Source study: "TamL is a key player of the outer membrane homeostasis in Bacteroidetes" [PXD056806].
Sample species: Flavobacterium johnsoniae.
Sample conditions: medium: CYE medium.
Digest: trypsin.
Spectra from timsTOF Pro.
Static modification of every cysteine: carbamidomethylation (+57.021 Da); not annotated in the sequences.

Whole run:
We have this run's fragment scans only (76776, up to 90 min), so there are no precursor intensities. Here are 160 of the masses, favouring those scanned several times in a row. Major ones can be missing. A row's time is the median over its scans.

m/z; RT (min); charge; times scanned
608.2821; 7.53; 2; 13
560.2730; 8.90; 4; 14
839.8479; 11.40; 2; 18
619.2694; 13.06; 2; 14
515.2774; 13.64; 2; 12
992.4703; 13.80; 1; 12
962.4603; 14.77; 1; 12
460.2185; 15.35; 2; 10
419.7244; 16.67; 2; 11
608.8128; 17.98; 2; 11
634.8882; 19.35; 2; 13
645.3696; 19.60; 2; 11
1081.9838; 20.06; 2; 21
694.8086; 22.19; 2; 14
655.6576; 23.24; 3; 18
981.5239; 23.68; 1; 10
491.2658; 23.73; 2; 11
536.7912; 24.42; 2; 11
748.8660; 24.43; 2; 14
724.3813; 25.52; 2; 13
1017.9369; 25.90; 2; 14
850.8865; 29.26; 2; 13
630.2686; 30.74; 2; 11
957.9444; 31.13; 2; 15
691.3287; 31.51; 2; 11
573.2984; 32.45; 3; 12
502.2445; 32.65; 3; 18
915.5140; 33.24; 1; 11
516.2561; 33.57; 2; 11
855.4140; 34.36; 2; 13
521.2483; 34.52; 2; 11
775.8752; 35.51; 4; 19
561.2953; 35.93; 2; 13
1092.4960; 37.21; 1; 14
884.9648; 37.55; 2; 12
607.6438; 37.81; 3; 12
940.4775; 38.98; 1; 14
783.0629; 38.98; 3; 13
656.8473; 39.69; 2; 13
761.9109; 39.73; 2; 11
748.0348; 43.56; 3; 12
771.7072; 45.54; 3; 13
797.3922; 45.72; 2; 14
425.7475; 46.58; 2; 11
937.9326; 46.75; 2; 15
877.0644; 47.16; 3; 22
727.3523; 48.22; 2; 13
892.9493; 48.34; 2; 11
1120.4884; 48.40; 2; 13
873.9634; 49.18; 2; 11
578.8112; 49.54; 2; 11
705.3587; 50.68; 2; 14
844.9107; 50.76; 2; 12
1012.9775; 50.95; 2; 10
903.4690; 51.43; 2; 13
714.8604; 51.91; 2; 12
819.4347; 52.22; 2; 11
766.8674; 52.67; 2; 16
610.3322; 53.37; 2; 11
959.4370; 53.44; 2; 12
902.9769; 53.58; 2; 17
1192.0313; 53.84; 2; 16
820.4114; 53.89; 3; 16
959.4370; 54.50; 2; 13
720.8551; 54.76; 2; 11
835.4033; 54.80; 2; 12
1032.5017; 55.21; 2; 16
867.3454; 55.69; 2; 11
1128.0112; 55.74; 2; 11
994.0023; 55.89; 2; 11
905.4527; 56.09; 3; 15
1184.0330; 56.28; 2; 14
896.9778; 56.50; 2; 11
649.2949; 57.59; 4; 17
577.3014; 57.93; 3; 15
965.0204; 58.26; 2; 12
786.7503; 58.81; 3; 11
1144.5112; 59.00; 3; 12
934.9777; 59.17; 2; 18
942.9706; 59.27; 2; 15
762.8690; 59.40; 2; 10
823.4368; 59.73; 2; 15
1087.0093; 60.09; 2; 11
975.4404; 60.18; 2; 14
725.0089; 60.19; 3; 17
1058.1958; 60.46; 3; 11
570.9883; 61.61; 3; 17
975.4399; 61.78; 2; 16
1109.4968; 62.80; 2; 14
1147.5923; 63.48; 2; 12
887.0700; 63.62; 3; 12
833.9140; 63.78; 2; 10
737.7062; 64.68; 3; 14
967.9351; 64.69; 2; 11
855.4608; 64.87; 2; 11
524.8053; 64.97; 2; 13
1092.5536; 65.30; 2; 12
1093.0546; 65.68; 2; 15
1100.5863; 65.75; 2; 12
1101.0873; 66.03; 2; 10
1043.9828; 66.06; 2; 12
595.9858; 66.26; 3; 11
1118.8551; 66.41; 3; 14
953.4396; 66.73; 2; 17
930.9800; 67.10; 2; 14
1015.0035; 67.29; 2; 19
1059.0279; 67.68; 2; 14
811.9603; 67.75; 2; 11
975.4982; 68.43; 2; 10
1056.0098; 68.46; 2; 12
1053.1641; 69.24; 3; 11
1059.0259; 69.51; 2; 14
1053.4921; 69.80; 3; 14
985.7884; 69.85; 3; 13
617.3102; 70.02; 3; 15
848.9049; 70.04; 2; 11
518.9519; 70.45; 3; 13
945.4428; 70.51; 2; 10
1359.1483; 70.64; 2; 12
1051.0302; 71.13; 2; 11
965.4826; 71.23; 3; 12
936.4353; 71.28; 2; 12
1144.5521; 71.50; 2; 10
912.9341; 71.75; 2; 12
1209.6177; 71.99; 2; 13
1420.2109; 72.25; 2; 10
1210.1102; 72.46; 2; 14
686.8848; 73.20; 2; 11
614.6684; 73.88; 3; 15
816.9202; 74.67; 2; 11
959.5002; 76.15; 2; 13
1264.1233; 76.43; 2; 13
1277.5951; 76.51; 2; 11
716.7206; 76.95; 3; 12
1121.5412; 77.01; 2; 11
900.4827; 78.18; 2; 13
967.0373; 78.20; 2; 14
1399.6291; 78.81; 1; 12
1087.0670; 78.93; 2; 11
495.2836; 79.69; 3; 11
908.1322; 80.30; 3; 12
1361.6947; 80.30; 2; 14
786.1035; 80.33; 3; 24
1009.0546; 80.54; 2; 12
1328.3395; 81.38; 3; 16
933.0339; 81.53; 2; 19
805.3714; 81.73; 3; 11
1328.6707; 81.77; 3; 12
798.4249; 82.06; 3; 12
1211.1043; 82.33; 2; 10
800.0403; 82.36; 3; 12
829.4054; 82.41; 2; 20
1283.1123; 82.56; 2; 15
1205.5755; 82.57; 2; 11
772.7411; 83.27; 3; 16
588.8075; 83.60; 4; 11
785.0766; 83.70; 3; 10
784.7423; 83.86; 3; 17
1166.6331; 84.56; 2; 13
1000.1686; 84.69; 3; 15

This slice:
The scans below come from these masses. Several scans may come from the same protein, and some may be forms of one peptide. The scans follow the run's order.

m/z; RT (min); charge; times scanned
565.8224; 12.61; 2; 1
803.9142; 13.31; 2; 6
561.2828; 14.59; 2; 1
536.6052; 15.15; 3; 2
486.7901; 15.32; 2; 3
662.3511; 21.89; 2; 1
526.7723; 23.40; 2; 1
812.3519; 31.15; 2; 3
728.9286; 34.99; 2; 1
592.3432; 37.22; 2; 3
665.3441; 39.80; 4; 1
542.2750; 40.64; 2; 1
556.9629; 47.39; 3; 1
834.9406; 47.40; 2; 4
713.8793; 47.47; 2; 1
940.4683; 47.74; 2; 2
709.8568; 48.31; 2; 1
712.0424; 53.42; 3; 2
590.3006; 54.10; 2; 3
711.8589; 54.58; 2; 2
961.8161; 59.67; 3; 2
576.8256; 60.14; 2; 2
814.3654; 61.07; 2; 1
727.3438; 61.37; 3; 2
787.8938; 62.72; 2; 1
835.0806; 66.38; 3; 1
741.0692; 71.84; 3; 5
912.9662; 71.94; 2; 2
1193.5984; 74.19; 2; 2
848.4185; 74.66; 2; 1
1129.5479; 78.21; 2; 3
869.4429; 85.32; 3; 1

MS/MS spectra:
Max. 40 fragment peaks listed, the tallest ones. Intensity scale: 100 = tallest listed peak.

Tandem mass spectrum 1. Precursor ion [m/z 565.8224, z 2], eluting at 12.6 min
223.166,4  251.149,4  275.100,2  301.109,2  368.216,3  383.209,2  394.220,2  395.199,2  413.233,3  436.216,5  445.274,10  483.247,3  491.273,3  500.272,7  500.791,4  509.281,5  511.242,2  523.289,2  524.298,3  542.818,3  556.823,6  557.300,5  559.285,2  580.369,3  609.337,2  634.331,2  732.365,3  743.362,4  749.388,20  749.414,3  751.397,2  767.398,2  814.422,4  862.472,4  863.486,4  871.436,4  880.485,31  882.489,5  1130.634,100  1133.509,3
Proposed peptides:
1. HIGSKYQGKL: almost certain, 99%
Protein: OmpA/MotB domain protein (Fjoh_0697, A5FM39)
Assignments:
y8: 880.49
y4: 445.27
b9 2+: 500.27
precursor-H2O 2+: 556.82
b8 2+: 436.22
precursor-NH3 2+: 557.30
b2: 251.15
y8-H2O: 862.47
b8: 871.44
b7: 814.42
b9-H2O 2+: 491.27
b4: 395.20
b5: 523.29

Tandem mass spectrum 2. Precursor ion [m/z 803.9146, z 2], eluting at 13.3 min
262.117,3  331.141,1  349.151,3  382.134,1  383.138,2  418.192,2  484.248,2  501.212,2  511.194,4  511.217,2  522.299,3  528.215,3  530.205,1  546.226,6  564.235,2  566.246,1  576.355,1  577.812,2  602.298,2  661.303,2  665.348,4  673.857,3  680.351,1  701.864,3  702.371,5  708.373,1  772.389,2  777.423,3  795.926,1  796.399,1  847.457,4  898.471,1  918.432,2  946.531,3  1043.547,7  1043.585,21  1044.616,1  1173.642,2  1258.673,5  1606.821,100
Proposed peptides:
1. GFGSSQPVASNKTAAGK: highly likely, 90%
Protein: OmpA/MotB domain protein (Fjoh_0697, A5FM39)
Assignments:
precursor: 1606.82
y11: 1043.59
b6-H2O: 546.23
y13: 1258.67
y15 2+ iso1: 702.37
y9: 847.46
y11 2+: 522.30
y15 2+: 701.86
b3: 262.12
b4: 349.15
y10: 946.53
b10: 918.43
y12-NH3 2+: 577.81
b6: 564.24
b7: 661.30
b4-H2O: 331.14

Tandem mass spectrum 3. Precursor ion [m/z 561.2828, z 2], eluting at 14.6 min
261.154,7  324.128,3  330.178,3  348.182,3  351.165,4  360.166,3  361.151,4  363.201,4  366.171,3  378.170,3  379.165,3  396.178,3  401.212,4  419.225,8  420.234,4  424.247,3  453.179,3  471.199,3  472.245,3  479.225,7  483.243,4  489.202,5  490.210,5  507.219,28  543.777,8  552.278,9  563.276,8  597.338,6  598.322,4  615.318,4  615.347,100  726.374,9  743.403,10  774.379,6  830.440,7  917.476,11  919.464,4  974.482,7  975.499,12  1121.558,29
Proposed peptides:
1. FGSSQPVASNK: almost certain, 99%
Protein: OmpA/MotB domain protein (Fjoh_0697, A5FM39)
Assignments:
y6: 615.35
precursor: 1121.56
b5: 507.22
y9: 917.48
y7: 743.40
precursor-H2O 2+: 552.28
y7-NH3: 726.37
y4: 419.23
y2: 261.15
y10: 974.48
y8: 830.44
a5: 479.23
y6-H2O: 597.34
b8: 774.38
b5-H2O: 489.20
b4-H2O: 361.15
y6-NH3: 598.32
y4-H2O: 401.21
y7-H2O 2+: 363.20
a4: 351.17
b4: 379.17
y3-H2O: 330.18
y3: 348.18

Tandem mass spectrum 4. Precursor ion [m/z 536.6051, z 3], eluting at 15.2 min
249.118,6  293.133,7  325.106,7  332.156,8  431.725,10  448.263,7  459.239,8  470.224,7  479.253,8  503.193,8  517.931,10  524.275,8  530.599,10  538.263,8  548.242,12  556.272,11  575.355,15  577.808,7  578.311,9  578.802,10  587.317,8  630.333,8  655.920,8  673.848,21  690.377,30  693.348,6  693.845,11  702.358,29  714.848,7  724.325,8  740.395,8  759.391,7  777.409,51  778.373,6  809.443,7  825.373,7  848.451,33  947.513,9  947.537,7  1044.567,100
Compared with scan 2, this peptide measures about 0.98 Da heavier. Moved by the same mass, divided by the ion's charge: scan 2's y9 to 848.45, y10 to 947.51, y11 to 1044.57, y15 2+ to 702.36.
Proposed peptides:
1. GFGSSQPVASN(+0.98)KTAAGK: almost certain, 98%
Protein: OmpA/MotB domain protein (Fjoh_0697, A5FM39)
Assignments:
y11: 1044.57
y8: 777.41
y9: 848.45
y7: 690.38
y15 2+: 702.36
y14 2+: 673.85
y6: 575.36
precursor-H2O 3+: 530.60
y10: 947.51
y12-H2O 2+ iso1: 578.31
y13 2+: 630.33
y8-H2O: 759.39
int. PVASN(+0.98): 470.22
y12-H2O 2+: 577.81
y15-H2O 2+: 693.35

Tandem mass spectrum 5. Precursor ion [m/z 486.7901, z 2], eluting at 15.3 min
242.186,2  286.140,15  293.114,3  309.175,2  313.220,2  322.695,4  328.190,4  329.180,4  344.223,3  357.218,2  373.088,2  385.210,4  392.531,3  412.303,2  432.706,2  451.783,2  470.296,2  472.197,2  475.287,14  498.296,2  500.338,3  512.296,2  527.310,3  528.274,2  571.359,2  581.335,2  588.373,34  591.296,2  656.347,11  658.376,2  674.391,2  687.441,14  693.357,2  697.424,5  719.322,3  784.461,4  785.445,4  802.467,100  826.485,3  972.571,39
Proposed peptides:
1. AVDVIKAEK: almost certain, 99%
Protein: NADP-dependent alcohol dehydrogenase (SAMN05444388_10952, A0A1M5RZC6)
Assignments:
y7: 802.47
precursor: 972.57
y5: 588.37
b3: 286.14
y6: 687.44
y4: 475.29
b7: 697.42
y7-H2O: 784.46
b4: 385.21
y3-H2O: 329.18
int. DVI: 328.19
y7-NH3: 785.45
y6 2+: 344.22
int. IK: 242.19
a5: 470.30
b5: 498.30

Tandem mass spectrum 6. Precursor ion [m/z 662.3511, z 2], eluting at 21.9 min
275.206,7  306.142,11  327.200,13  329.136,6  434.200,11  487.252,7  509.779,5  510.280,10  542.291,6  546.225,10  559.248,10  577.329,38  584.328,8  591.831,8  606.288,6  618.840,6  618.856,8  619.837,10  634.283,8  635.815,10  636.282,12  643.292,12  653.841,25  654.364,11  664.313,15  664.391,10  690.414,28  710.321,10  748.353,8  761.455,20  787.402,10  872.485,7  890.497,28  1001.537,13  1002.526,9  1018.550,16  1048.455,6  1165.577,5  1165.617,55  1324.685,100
Proposed peptides:
1. SAFQEAITSNKK: almost certain, 99%
Protein: Helicase HerA central domain-containing protein (Fjoh_3687, A5FDM3)
Assignments:
y10: 1165.62
y5: 577.33
y8: 890.50
y6: 690.41
precursor-NH3 2+: 653.84
y7: 761.46
y9: 1018.55
y9-NH3: 1001.54
b4: 434.20
b3: 306.14
b5-NH3: 546.23
b6: 634.28
y2: 275.21
y8-H2O: 872.49
y11 2+: 618.84
a6: 606.29
y9 2+: 509.78

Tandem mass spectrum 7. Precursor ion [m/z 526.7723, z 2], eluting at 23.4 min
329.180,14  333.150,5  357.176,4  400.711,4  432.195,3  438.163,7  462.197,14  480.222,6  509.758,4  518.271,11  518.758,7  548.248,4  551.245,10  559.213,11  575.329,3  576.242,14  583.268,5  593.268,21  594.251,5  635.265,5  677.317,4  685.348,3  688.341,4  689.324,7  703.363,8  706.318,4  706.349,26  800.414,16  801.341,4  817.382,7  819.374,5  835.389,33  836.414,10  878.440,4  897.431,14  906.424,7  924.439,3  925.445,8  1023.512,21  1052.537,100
Proposed peptides: unidentified

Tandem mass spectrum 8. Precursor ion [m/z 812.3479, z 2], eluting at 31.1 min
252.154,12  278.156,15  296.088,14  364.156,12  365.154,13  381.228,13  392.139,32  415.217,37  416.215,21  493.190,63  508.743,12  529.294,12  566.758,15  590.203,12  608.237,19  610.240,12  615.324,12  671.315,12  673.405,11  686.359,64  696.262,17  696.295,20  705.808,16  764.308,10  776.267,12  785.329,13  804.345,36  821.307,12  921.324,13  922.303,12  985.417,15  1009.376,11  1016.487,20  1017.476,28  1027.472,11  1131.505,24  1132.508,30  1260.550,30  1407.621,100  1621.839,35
Proposed peptides:
1. SEFEDSNEASLHMK: almost certain, 99%
Protein: SusC-like TonB-dependent receptor (Fjoh_1314, A5FKB8)
Assignments:
y12: 1407.62
y6: 686.36
b4: 493.19
y3: 415.22
y10 iso1: 1132.51
y11: 1260.55
y10: 1131.51
y9: 1016.49
y2: 278.16
b8-NH3: 921.32
y9 2+: 508.74
b5-H2O: 590.20
b3: 364.16
y5: 615.32
b9: 1009.38

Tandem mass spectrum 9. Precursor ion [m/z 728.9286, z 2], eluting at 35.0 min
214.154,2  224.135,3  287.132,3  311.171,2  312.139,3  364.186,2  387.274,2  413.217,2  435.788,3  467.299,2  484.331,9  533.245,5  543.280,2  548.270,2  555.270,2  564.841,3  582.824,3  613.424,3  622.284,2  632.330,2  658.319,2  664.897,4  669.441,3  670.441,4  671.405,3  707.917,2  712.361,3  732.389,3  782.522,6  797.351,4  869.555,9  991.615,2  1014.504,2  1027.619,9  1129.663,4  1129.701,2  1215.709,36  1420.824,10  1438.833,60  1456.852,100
Proposed peptides:
1. QISTGTSIGKPVIR: almost certain, 99%
Protein: SusC-like TonB-dependent receptor (Fjoh_1314, A5FKB8)
Assignments:
precursor: 1456.85
y12: 1215.71
y4: 484.33
y8: 869.56
y10: 1027.62
y7: 782.52
y13 2+: 664.90
y6: 669.44
y11 2+: 564.84
b2-H2O: 224.14
b3-H2O: 311.17
a2: 214.15
y3: 387.27
y4-NH3: 467.30

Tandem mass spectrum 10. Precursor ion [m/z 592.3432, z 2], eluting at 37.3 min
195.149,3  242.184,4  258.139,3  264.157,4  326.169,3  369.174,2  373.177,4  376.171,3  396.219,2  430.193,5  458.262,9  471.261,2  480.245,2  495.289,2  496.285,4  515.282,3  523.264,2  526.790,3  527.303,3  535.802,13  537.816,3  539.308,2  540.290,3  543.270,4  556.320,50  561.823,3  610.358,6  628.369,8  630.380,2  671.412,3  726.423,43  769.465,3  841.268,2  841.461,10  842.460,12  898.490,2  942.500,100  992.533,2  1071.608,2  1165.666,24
Proposed peptides:
1. LKTDGIPNIGR: almost certain, 99%
Protein: SusC-like TonB-dependent receptor (Fjoh_1314, A5FKB8)
Assignments:
y9: 942.50
y5: 556.32
y7: 726.42
y10 2+: 535.80
y8: 841.46
b4: 458.26
b6: 628.37
b6-H2O: 610.36
b10-H2O 2+: 496.29
b2: 242.18
y10-H2O 2+: 526.79
b5: 515.28
b10-NH3: 992.53

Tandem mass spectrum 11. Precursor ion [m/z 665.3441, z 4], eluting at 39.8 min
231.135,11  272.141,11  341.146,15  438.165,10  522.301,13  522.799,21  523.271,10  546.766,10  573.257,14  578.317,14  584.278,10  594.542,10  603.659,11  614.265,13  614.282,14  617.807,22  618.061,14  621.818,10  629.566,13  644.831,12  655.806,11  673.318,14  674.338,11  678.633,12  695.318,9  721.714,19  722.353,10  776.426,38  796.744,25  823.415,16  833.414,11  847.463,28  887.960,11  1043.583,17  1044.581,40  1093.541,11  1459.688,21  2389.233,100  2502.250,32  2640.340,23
Compared with scan 2, this peptide measures about 1051.53 Da heavier. Shared peaks include scan 2's y9, y11 and y11 2+.
Proposed peptides:
1. GVNPENLEAKGFGSSQPVASNKTAAGK: about even, 60%
Protein: OmpA/MotB domain protein (Fjoh_0697, A5FM39), if the peptide is right
Assignments:
y8: 776.43
y25: 2502.25
y9: 847.46
y24 3+: 796.74
y11: 1043.58
int. NPE: 341.15
y11 2+: 522.30
b11-NH3 2+: 546.77

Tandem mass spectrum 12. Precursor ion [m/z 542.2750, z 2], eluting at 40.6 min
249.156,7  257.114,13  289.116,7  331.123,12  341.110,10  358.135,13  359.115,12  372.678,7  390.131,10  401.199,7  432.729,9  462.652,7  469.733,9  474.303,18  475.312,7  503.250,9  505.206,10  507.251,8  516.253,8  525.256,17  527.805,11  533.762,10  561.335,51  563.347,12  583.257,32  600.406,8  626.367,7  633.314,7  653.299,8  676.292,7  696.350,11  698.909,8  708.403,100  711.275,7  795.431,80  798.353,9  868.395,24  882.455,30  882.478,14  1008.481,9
Proposed peptides:
1. SNSSFSSVLR: almost certain, 99%
Protein: SusC-like TonB-dependent receptor (Fjoh_1314, A5FKB8)
Assignments:
y6: 708.40
y7: 795.43
y5: 561.34
y4: 474.30
y8: 882.48
b4-H2O: 358.14
b4-NH3: 359.12
b5-H2O: 505.21
precursor-NH3 2+: 533.76
y8-H2O 2+: 432.73
b3: 289.12

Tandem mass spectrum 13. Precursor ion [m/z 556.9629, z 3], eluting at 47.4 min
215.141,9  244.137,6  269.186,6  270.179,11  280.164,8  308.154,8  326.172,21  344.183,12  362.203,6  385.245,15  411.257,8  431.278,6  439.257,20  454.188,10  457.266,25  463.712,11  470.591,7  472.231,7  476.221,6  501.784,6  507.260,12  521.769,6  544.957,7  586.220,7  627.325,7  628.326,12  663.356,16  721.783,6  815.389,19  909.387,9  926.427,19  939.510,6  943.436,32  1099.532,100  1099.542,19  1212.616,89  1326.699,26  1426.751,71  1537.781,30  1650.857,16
Proposed peptides:
1. IETIIGVQGMHQTNK: about even, 50%
2. IETILGVQGMHQTNK: about even, 50%
I/L variants: identical fragment masses.
Protein: SusC-like TonB-dependent receptor (Fjoh_1314, A5FKB8)
Assignments (top candidate):
y10: 1099.53
y11: 1212.62
y13: 1426.75
y8: 943.44
y14-H2O: 1537.78
b4: 457.27
b3-H2O: 326.17
b4-H2O: 439.26
y7: 815.39
y8-NH3: 926.43
y12 2+: 663.36
int. TIIG: 385.25
b3: 344.18
y8-NH3 2+: 463.71
int. QGMH: 454.19
a2: 215.14
y5: 627.33
y8 2+: 472.23
y9 2+: 521.77
y3: 362.20

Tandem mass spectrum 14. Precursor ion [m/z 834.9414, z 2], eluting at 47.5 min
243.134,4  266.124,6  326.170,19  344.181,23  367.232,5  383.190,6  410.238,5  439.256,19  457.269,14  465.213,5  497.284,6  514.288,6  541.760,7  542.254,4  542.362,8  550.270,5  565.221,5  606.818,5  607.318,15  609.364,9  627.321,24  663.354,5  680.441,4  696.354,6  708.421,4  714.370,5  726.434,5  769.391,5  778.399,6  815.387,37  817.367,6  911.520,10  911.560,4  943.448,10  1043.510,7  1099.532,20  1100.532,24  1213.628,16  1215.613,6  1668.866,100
Proposed peptides:
1. IETIIGVQGMHQTNK: about even, 50%
2. IETILGVQGMHQTNK: about even, 50%
I/L variants: identical fragment masses.
Protein: SusC-like TonB-dependent receptor (Fjoh_1314, A5FKB8)
Assignments (top candidate):
precursor: 1668.87
y7: 815.39
y5: 627.32
y10 iso1: 1100.53
b3: 344.18
y10: 1099.53
b3-H2O: 326.17
b4-H2O: 439.26
b4: 457.27
b9: 911.52
y8: 943.45
b6-H2O: 609.36
y10-NH3 2+: 541.76
int. HQ: 266.12
y14 2+: 778.40
b13-NH3 2+: 696.35
y14-H2O 2+: 769.39
y12 2+: 663.35
y11 2+: 606.82
b7: 726.43
y10 2+: 550.27
b2: 243.13

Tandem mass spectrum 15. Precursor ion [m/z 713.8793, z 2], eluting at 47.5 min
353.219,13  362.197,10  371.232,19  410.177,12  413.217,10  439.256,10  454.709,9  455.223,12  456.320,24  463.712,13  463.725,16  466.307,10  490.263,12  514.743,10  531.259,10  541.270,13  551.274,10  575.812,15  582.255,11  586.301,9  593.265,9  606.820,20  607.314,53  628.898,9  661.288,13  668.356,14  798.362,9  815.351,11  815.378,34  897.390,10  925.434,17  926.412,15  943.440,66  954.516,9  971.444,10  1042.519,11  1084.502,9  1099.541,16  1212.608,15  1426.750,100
Proposed peptides:
1. TILGVQGMHQTNK: more likely than not, 80%
2. TIIGVQGMHQTNK: less likely, 20%
I/L variants: identical fragment masses.
Protein: SusC-like TonB-dependent receptor (Fjoh_1314, A5FKB8)
Assignments (top candidate):
precursor: 1426.75
y8: 943.44
y7: 815.38
y11 2+: 606.82
y8-H2O: 925.43
y10: 1099.54
y8-NH3: 926.41
y11: 1212.61
y8-NH3 2+: 463.71
y10-H2O 2+: 541.27
y4: 490.26
y9: 1042.52
y3: 362.20
b5-H2O: 466.31
y7-NH3: 798.36

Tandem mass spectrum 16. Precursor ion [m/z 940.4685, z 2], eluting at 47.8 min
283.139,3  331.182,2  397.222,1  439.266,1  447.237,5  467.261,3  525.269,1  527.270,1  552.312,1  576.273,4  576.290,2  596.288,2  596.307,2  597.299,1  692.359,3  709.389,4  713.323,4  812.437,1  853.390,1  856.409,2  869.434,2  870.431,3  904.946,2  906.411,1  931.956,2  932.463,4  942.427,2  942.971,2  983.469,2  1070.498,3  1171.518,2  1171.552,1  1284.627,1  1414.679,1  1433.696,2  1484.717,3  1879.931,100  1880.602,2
Proposed peptides:
1. APNLAELTSNGVHEGTNR: almost certain, 99%
Protein: SusC-like TonB-dependent receptor (Fjoh_1314, A5FKB8)
Assignments:
precursor: 1879.93
y4: 447.24
b7: 709.39
y5: 576.27
precursor-NH3 2+ iso1: 932.46
y6: 713.32
b5: 467.26
y10: 1070.50
y14: 1484.72
b3: 283.14
b7-NH3: 692.36
y9: 983.47
b6: 596.31
y17 2+: 904.95
precursor-NH3 2+: 931.96
b14: 1433.70
y8: 869.43
y16 2+: 856.41
int. PNLAE: 525.27
y11: 1171.55
y12: 1284.63
a5: 439.27

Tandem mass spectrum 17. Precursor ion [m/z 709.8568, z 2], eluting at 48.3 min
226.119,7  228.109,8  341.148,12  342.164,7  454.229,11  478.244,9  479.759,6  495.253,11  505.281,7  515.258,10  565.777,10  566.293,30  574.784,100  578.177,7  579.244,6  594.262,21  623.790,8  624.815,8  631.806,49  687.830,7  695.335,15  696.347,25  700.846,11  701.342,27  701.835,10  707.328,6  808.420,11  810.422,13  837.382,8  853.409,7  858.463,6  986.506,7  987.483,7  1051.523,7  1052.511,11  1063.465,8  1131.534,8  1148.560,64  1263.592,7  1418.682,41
Proposed peptides:
1. GVNPENLEAKGFGS: highly likely, 90%
Protein: OmpA/MotB domain protein (Fjoh_0697, A5FM39)
Assignments:
y11 2+: 574.78
y11: 1148.56
y12 2+: 631.81
y6: 566.29
precursor-NH3 2+: 701.34
y7: 695.34
int. NPE: 341.15
int. PENL: 454.23
y5: 495.25
precursor-H2O 2+: 700.85
y8: 808.42
y11-H2O 2+: 565.78
y11-NH3: 1131.53
b8: 853.41
b7-NH3: 707.33

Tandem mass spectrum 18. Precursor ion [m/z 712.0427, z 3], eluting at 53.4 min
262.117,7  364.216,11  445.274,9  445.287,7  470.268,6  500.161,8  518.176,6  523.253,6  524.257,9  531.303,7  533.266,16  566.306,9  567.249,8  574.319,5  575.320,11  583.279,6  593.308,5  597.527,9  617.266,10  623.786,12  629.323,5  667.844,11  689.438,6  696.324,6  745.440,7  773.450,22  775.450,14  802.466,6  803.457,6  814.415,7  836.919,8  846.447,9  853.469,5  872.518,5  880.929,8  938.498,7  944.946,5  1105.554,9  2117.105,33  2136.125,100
Proposed peptides:
1. RIFNLTGSDEEVAKEAINK: highly likely, 90%
Protein: NADP-dependent alcohol dehydrogenase (SAMN05444388_10952, A0A1M5RZC6)
Assignments:
y7: 773.45
b6-H2O 2+: 364.22
y4: 445.27
b15-NH3 2+: 836.92
b16 2+: 880.93
b4: 531.30
b6: 745.44
b7: 802.47
y8: 872.52
y5: 574.32

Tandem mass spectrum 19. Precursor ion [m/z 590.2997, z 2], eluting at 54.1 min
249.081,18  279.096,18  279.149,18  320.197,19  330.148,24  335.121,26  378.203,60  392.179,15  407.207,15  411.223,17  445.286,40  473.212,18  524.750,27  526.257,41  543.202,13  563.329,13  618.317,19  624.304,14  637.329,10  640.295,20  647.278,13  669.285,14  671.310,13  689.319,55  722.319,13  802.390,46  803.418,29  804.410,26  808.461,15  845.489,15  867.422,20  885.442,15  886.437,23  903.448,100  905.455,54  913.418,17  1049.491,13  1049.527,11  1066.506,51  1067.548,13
Proposed peptides:
1. IYTLYDYTK: almost certain, 99%
Protein: Permease YjgP/YjgQ family protein (Fjoh_0044, A5FNY9)
Assignments:
y7: 903.45
b3: 378.20
y5: 689.32
y8: 1066.51
y6: 802.39
y4: 526.26
y8-H2O 2+: 524.75
int. YD: 279.10
y3: 411.22
int. LYD: 392.18
y7-H2O: 885.44
y5-H2O: 671.31
y8-NH3: 1049.49

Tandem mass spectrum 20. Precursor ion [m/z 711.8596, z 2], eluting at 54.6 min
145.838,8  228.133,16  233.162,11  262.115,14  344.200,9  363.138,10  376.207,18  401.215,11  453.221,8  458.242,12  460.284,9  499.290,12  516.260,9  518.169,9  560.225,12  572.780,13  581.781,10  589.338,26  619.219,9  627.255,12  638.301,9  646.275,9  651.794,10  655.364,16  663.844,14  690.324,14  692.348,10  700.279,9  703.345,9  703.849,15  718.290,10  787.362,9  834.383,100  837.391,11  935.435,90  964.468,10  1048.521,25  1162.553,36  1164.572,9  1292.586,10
Proposed peptides:
1. IFNLTGSDEEVAK: highly likely, 90%
Protein: NADP-dependent alcohol dehydrogenase (SAMN05444388_10952, A0A1M5RZC6)
Assignments:
y8: 834.38
y9: 935.44
y11: 1162.55
b5: 589.34
y10: 1048.52
int. NL: 228.13
precursor-NH3 2+ iso1: 703.85
y6: 690.32
y11-H2O 2+: 572.78
a2: 233.16
y11 2+: 581.78
y12-NH3: 1292.59
precursor-NH3 2+: 703.35

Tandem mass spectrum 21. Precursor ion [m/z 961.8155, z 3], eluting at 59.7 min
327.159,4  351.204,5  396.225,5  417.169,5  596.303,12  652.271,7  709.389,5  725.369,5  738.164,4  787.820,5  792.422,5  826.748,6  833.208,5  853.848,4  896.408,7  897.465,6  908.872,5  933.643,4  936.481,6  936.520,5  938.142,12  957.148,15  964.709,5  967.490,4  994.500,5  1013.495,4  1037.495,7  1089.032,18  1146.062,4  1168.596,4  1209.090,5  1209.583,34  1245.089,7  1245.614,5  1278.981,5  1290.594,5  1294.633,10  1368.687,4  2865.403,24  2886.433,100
Proposed peptides:
1. APNLAELTSNGVHEGTNRYEIGNADLK: about even, 60%
Protein: SusC-like TonB-dependent receptor (Fjoh_1314, A5FKB8) (or a close relative), if the peptide is right
Assignments:
b6: 596.30
y19 2+: 1037.50
b9: 897.47
b7: 709.39
b4: 396.23
y22 2+: 1209.09
b8-H2O: 792.42

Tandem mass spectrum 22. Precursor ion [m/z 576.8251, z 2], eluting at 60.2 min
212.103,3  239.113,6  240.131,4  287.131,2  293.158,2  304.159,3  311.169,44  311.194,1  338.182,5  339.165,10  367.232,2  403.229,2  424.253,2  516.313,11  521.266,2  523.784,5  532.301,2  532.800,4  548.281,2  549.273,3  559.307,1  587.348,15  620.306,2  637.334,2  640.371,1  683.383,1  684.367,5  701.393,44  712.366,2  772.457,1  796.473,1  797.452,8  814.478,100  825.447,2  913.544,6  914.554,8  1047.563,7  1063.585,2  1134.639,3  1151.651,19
Proposed peptides:
1. AN(-17.03)AVLNALVER: more likely than not, 70%
Protein: OmpA/MotB domain protein (Fjoh_0697, A5FM39), if the peptide is right
Assignments:
y7: 814.48
a4: 311.17
y6: 701.39
y5: 587.35
y4: 516.31
b4: 339.17
y7-NH3: 797.45
y8: 913.54
y6-NH3: 684.37
a3: 212.10
y2: 304.16
y3: 403.23
b7: 637.33
b6-H2O: 548.28
y10-H2O 2+: 532.30
b7-NH3: 620.31
y2-NH3: 287.13
y10-H2O: 1063.59
y6-H2O: 683.38
y7-H2O: 796.47

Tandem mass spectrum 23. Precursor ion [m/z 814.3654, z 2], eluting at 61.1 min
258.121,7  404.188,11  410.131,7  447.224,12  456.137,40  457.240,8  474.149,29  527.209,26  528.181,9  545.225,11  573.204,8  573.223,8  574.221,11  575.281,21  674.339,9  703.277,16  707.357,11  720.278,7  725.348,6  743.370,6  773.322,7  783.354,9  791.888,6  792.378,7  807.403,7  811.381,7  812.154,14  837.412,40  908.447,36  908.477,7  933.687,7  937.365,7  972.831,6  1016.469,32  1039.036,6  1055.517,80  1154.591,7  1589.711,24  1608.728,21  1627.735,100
Proposed peptides:
1. EDNDVFAYVQDNAK: almost certain, 99%
Protein: SusC-like TonB-dependent receptor (Fjoh_1314, A5FKB8)
Assignments:
precursor: 1627.74
y9: 1055.52
b4-H2O: 456.14
y7: 837.41
y8: 908.45
b4: 474.15
y5: 575.28
y4: 447.22
a5: 545.23
y6: 674.34
b5: 573.22
b8-NH3: 937.37
y10: 1154.59
b6: 720.28
b7-H2O: 773.32

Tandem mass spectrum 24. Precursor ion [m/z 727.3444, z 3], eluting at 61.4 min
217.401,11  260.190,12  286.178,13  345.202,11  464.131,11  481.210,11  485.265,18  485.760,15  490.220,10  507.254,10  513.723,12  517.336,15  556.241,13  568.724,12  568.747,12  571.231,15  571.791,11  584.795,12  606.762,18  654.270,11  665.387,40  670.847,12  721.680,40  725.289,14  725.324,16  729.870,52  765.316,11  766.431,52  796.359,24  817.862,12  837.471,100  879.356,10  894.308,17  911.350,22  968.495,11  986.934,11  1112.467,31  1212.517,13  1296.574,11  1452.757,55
Proposed peptides:
1. SLDNAHSAEADTMATYEILK: highly likely, 90%
Protein: Exonuclease, RNase T and DNA polymerase III (Fjoh_4987, A5F9Y6)
Assignments:
y7: 837.47
y6: 766.43
y5: 665.39
precursor-NH3 3+: 721.68
b8: 796.36
b12 2+: 606.76
b7: 725.32
b12: 1212.52
b11 2+: 556.24

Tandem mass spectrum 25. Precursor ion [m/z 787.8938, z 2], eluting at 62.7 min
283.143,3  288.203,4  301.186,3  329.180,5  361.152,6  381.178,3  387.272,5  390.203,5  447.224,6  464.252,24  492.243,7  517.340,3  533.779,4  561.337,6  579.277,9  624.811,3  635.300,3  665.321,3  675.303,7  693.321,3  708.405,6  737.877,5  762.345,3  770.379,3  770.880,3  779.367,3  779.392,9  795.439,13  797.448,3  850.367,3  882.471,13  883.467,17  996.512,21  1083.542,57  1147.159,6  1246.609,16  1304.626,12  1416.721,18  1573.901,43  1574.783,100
Against scan 12, the neutral mass is about 491.24 Da heavier. The peaks in common include that scan's y5, y6, y7 and y8.
Proposed peptides:
1. TGIGYSNSSFSSVLR: almost certain, 99%
Protein: SusC-like TonB-dependent receptor (Fjoh_1314, A5FKB8)
Assignments:
precursor: 1574.78
y10: 1083.54
a5: 464.25
y9: 996.51
y13: 1416.72
y11: 1246.61
y7: 795.44
y8: 882.47
precursor-NH3 2+: 779.39
b6: 579.28
b7-H2O: 675.30
b5: 492.24
y5: 561.34
y6: 708.41
b4: 329.18
y3: 387.27
y2: 288.20
b9-NH3: 850.37
b7: 693.32
a4: 301.19
a7: 665.32
b8-H2O: 762.35

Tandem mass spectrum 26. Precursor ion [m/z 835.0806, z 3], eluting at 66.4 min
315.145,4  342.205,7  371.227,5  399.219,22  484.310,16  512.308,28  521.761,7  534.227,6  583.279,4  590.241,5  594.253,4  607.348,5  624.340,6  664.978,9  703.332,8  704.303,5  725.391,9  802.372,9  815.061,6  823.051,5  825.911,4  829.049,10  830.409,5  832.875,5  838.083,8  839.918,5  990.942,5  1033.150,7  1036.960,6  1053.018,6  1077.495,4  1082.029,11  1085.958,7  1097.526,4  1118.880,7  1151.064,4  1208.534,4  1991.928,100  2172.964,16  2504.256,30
Proposed peptides:
1. LDIGIPEDGIAEQSSSKDTQFPR: about even, 60%
Protein: SusC-like TonB-dependent receptor (Fjoh_1314, A5FKB8), if the peptide is right
Assignments:
y18: 1991.93
b5: 512.31
b4: 399.22
a5: 484.31
b3: 342.21
y19 2+: 1053.02
a4: 371.23
y15 2+: 825.91

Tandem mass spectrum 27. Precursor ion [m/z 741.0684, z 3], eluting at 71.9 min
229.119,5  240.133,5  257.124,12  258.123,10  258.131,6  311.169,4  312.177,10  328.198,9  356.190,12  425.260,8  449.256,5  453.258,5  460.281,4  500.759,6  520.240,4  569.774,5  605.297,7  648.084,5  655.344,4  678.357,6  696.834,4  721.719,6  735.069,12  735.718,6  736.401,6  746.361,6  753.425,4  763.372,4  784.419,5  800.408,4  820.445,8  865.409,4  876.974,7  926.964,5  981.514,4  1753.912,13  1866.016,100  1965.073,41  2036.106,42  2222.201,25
Proposed peptides:
1. ANAVLNALVERGVNPENLEAK: highly likely, 90%
Protein: OmpA/MotB domain protein (Fjoh_0697, A5FM39)
Assignments:
y17: 1866.02
y19: 2036.11
y18: 1965.07
b4: 356.19
precursor-H2O 3+: 735.07
b3: 257.12
a4: 328.20
y16 2+: 876.97
y12 2+: 678.36
y14 2+: 784.42
int. VE: 229.12
int. VNP: 311.17
y7: 800.41
y4: 460.28

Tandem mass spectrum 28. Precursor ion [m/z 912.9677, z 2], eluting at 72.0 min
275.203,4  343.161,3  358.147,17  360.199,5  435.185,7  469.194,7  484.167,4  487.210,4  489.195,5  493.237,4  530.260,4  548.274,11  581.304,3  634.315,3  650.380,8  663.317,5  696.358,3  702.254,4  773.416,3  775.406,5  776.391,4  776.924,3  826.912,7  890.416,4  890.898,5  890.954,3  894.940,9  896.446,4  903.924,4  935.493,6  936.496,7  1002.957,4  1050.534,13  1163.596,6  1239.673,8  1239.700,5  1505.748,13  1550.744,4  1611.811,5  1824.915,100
Proposed peptides:
1. TAFDINLN(+0.98)GNNLFDKK: highly likely, 90%
Protein: SusC-like TonB-dependent receptor (Fjoh_1314, A5FKB8)
Assignments:
y9: 1050.53
y13: 1505.75
b5: 548.27
y5: 650.38
b4: 435.19
y14 2+: 826.91
y8: 935.49
y10: 1163.60
b7: 775.41
b5-H2O: 530.26
y2: 275.20
b8: 890.42
int. DIN: 343.16

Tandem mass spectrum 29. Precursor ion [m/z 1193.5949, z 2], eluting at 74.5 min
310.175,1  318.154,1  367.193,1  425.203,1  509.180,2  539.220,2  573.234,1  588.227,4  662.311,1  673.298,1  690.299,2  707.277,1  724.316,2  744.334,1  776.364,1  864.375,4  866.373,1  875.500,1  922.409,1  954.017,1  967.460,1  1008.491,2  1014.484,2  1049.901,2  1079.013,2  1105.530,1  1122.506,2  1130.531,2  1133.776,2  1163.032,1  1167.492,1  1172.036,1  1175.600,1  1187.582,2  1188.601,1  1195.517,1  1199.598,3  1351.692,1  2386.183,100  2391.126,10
Proposed peptides:
1. KDNDDYLPLIPANNWNNTIR: less likely, 30%
2. KDNDDYLPLIPANNWNNTLR: less likely, 30%
I/L variants: identical fragment masses.
Protein: SusC-like TonB-dependent receptor (Fjoh_1314, A5FKB8), if the peptide is right
Assignments (top candidate):
precursor: 2386.18
b7: 864.38
b5: 588.23
y10: 1199.60
b10: 1187.58
y8-NH3: 1014.48

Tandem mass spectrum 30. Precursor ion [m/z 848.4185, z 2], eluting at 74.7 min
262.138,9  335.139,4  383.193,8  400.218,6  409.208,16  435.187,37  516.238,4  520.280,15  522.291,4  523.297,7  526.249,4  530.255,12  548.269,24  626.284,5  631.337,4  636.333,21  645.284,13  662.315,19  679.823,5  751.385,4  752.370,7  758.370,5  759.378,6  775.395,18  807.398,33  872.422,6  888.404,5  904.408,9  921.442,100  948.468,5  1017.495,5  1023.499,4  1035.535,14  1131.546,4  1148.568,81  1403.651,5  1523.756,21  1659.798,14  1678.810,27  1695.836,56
Compared with scan 28, the neutral mass is about 129.10 Da lighter. Recurring here: scan 28's b4, b5 and b7. Moved by the same mass: that scan's y9 to 921.44 (y8 here).
Proposed peptides:
1. TAFDINLNGNNLFDK: almost certain, 99%
Protein: SusC-like TonB-dependent receptor (Fjoh_1314, A5FKB8)
Assignments:
y8: 921.44
y10: 1148.57
precursor: 1695.84
b4: 435.19
y7: 807.40
b5: 548.27
y13: 1523.76
y5: 636.33
b6: 662.32
b7: 775.40
y3: 409.21
a5: 520.28
b6-NH3: 645.28
b5-H2O: 530.26
y8-NH3: 904.41
y2: 262.14
b8-NH3: 872.42
b7-NH3: 758.37
y9-NH3: 1017.50
y4: 522.29
y11 2+: 631.34
y10-NH3: 1131.55

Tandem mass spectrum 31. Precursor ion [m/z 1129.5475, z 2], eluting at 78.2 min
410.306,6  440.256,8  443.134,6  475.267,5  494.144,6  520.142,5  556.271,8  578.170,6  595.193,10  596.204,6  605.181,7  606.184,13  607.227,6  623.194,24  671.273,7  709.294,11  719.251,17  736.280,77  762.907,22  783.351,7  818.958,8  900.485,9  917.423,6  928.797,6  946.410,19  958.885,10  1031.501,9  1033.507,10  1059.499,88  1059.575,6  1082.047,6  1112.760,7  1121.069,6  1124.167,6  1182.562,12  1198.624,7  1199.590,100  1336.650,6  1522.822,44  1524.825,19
Proposed peptides:
1. DNDDYLPLIPANNWNNTIR: about even, 45%
2. DNDDYLPLIPANNWNNTLR: about even, 45%
I/L variants: identical fragment masses.
Protein: SusC-like TonB-dependent receptor (Fjoh_1314, A5FKB8)
Assignments (top candidate):
y10: 1199.59
b9: 1059.50
b6: 736.28
y13: 1522.82
b5: 623.19
b8: 946.41
b6-NH3: 719.25
y10-NH3: 1182.56
y8: 1031.50
b5-H2O: 605.18

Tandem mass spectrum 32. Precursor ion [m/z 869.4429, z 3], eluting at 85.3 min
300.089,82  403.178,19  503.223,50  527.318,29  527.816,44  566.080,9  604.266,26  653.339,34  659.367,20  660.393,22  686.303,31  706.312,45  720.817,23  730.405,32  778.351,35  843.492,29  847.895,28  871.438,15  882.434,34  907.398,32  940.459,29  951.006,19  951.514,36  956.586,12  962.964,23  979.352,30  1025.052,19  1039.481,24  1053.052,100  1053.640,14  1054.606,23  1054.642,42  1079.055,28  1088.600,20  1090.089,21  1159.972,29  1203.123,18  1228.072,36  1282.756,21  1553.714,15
Proposed peptides:
1. DSDLAGFNSDRFDIPLLAEELLR: highly likely, 90%
Protein: Exonuclease, RNase T and DNA polymerase III (Fjoh_4987, A5F9Y6)
Assignments:
y18 2+: 1053.05
b7: 706.31
y16 2+ iso1: 951.51
y6: 730.41
y9 2+: 527.32
y7: 843.49
b13 2+: 720.82
y5: 659.37
y16 2+: 951.01
b14: 1553.71
y9: 1053.64
y8: 956.59

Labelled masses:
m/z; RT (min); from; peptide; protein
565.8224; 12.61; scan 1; HIGSKYQGKL; OmpA/MotB domain protein (A5FM39)
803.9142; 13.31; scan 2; GFGSSQPVASNKTAAGK; OmpA/MotB domain protein (A5FM39)
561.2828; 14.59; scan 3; FGSSQPVASNK; OmpA/MotB domain protein (A5FM39)
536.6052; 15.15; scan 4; GFGSSQPVASN(+0.98)KTAAGK; OmpA/MotB domain protein (A5FM39)
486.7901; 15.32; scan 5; AVDVIKAEK; NADP-dependent alcohol dehydrogenase (A0A1M5RZC6)
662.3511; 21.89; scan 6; SAFQEAITSNKK; Helicase HerA central domain-containing protein (A5FDM3)
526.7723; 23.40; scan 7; unlabelled; -
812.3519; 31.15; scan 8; SEFEDSNEASLHMK; SusC-like TonB-dependent receptor (A5FKB8)
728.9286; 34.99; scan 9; QISTGTSIGKPVIR; SusC-like TonB-dependent receptor (A5FKB8)
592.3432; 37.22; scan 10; LKTDGIPNIGR; SusC-like TonB-dependent receptor (A5FKB8)
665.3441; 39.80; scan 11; GVNPENLEAKGFGSSQPVASNKTAAGK (uncertain); OmpA/MotB domain protein (A5FM39), if the peptide is right
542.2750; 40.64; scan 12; SNSSFSSVLR; SusC-like TonB-dependent receptor (A5FKB8)
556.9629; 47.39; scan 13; IETIIGVQGMHQTNK (I or L uncertain); SusC-like TonB-dependent receptor (A5FKB8)
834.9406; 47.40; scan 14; IETIIGVQGMHQTNK (I or L uncertain); SusC-like TonB-dependent receptor (A5FKB8)
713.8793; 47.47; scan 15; TILGVQGMHQTNK (I or L uncertain); SusC-like TonB-dependent receptor (A5FKB8)
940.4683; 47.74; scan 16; APNLAELTSNGVHEGTNR; SusC-like TonB-dependent receptor (A5FKB8)
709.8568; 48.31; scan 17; GVNPENLEAKGFGS; OmpA/MotB domain protein (A5FM39)
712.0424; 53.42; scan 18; RIFNLTGSDEEVAKEAINK; NADP-dependent alcohol dehydrogenase (A0A1M5RZC6)
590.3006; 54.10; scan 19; IYTLYDYTK; Permease YjgP/YjgQ family protein (A5FNY9)
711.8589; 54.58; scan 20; IFNLTGSDEEVAK; NADP-dependent alcohol dehydrogenase (A0A1M5RZC6)
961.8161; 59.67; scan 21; APNLAELTSNGVHEGTNRYEIGNADLK (uncertain); SusC-like TonB-dependent receptor (A5FKB8) (or a close relative), if the peptide is right
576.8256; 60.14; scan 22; AN(-17.03)AVLNALVER (uncertain); OmpA/MotB domain protein (A5FM39), if the peptide is right
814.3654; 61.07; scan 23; EDNDVFAYVQDNAK; SusC-like TonB-dependent receptor (A5FKB8)
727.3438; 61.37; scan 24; SLDNAHSAEADTMATYEILK; Exonuclease, RNase T and DNA polymerase III (A5F9Y6)
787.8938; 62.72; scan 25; TGIGYSNSSFSSVLR; SusC-like TonB-dependent receptor (A5FKB8)
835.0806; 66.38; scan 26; LDIGIPEDGIAEQSSSKDTQFPR (uncertain); SusC-like TonB-dependent receptor (A5FKB8), if the peptide is right
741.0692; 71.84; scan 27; ANAVLNALVERGVNPENLEAK; OmpA/MotB domain protein (A5FM39)
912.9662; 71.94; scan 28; TAFDINLN(+0.98)GNNLFDKK; SusC-like TonB-dependent receptor (A5FKB8)
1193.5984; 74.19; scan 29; KDNDDYLPLIPANNWNNTIR (only a guess); SusC-like TonB-dependent receptor (A5FKB8), if the peptide is right
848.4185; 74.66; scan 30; TAFDINLNGNNLFDK; SusC-like TonB-dependent receptor (A5FKB8)
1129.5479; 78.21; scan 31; DNDDYLPLIPANNWNNTIR (I or L uncertain); SusC-like TonB-dependent receptor (A5FKB8)
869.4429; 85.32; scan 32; DSDLAGFNSDRFDIPLLAEELLR; Exonuclease, RNase T and DNA polymerase III (A5F9Y6)

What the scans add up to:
- Scans 1, 2, 3, 4, 17 and 27: 5 peptides of OmpA/MotB domain protein (Fjoh_0697, A5FM39). These scans cover residues 431-468 and 478-487 of its 487 residues. Scans 11 and 22 may belong here too.
- Scans 5, 18 and 20: 3 peptides of NADP-dependent alcohol dehydrogenase (SAMN05444388_10952, A0A1M5RZC6). These scans cover residues 77-85 and 308-326 of its 385 residues.
- Scans 8, 9, 10, 12, 13, 14, 15, 16, 23, 25, 28, 30 and 31: 12 peptides of SusC-like TonB-dependent receptor (Fjoh_1314, A5FKB8). These scans cover residues 150-163, 295-309, 370-383, 401-415, 507-524, 576-589, 621-639, 692-707 and 715-725 of its 735 residues. Scans 21, 26 and 29 may belong here too.
- Scans 24 and 32: 2 peptides of Exonuclease, RNase T and DNA polymerase III (Fjoh_4987, A5F9Y6). These scans cover residues 87-109 and 147-166 of its 256 residues.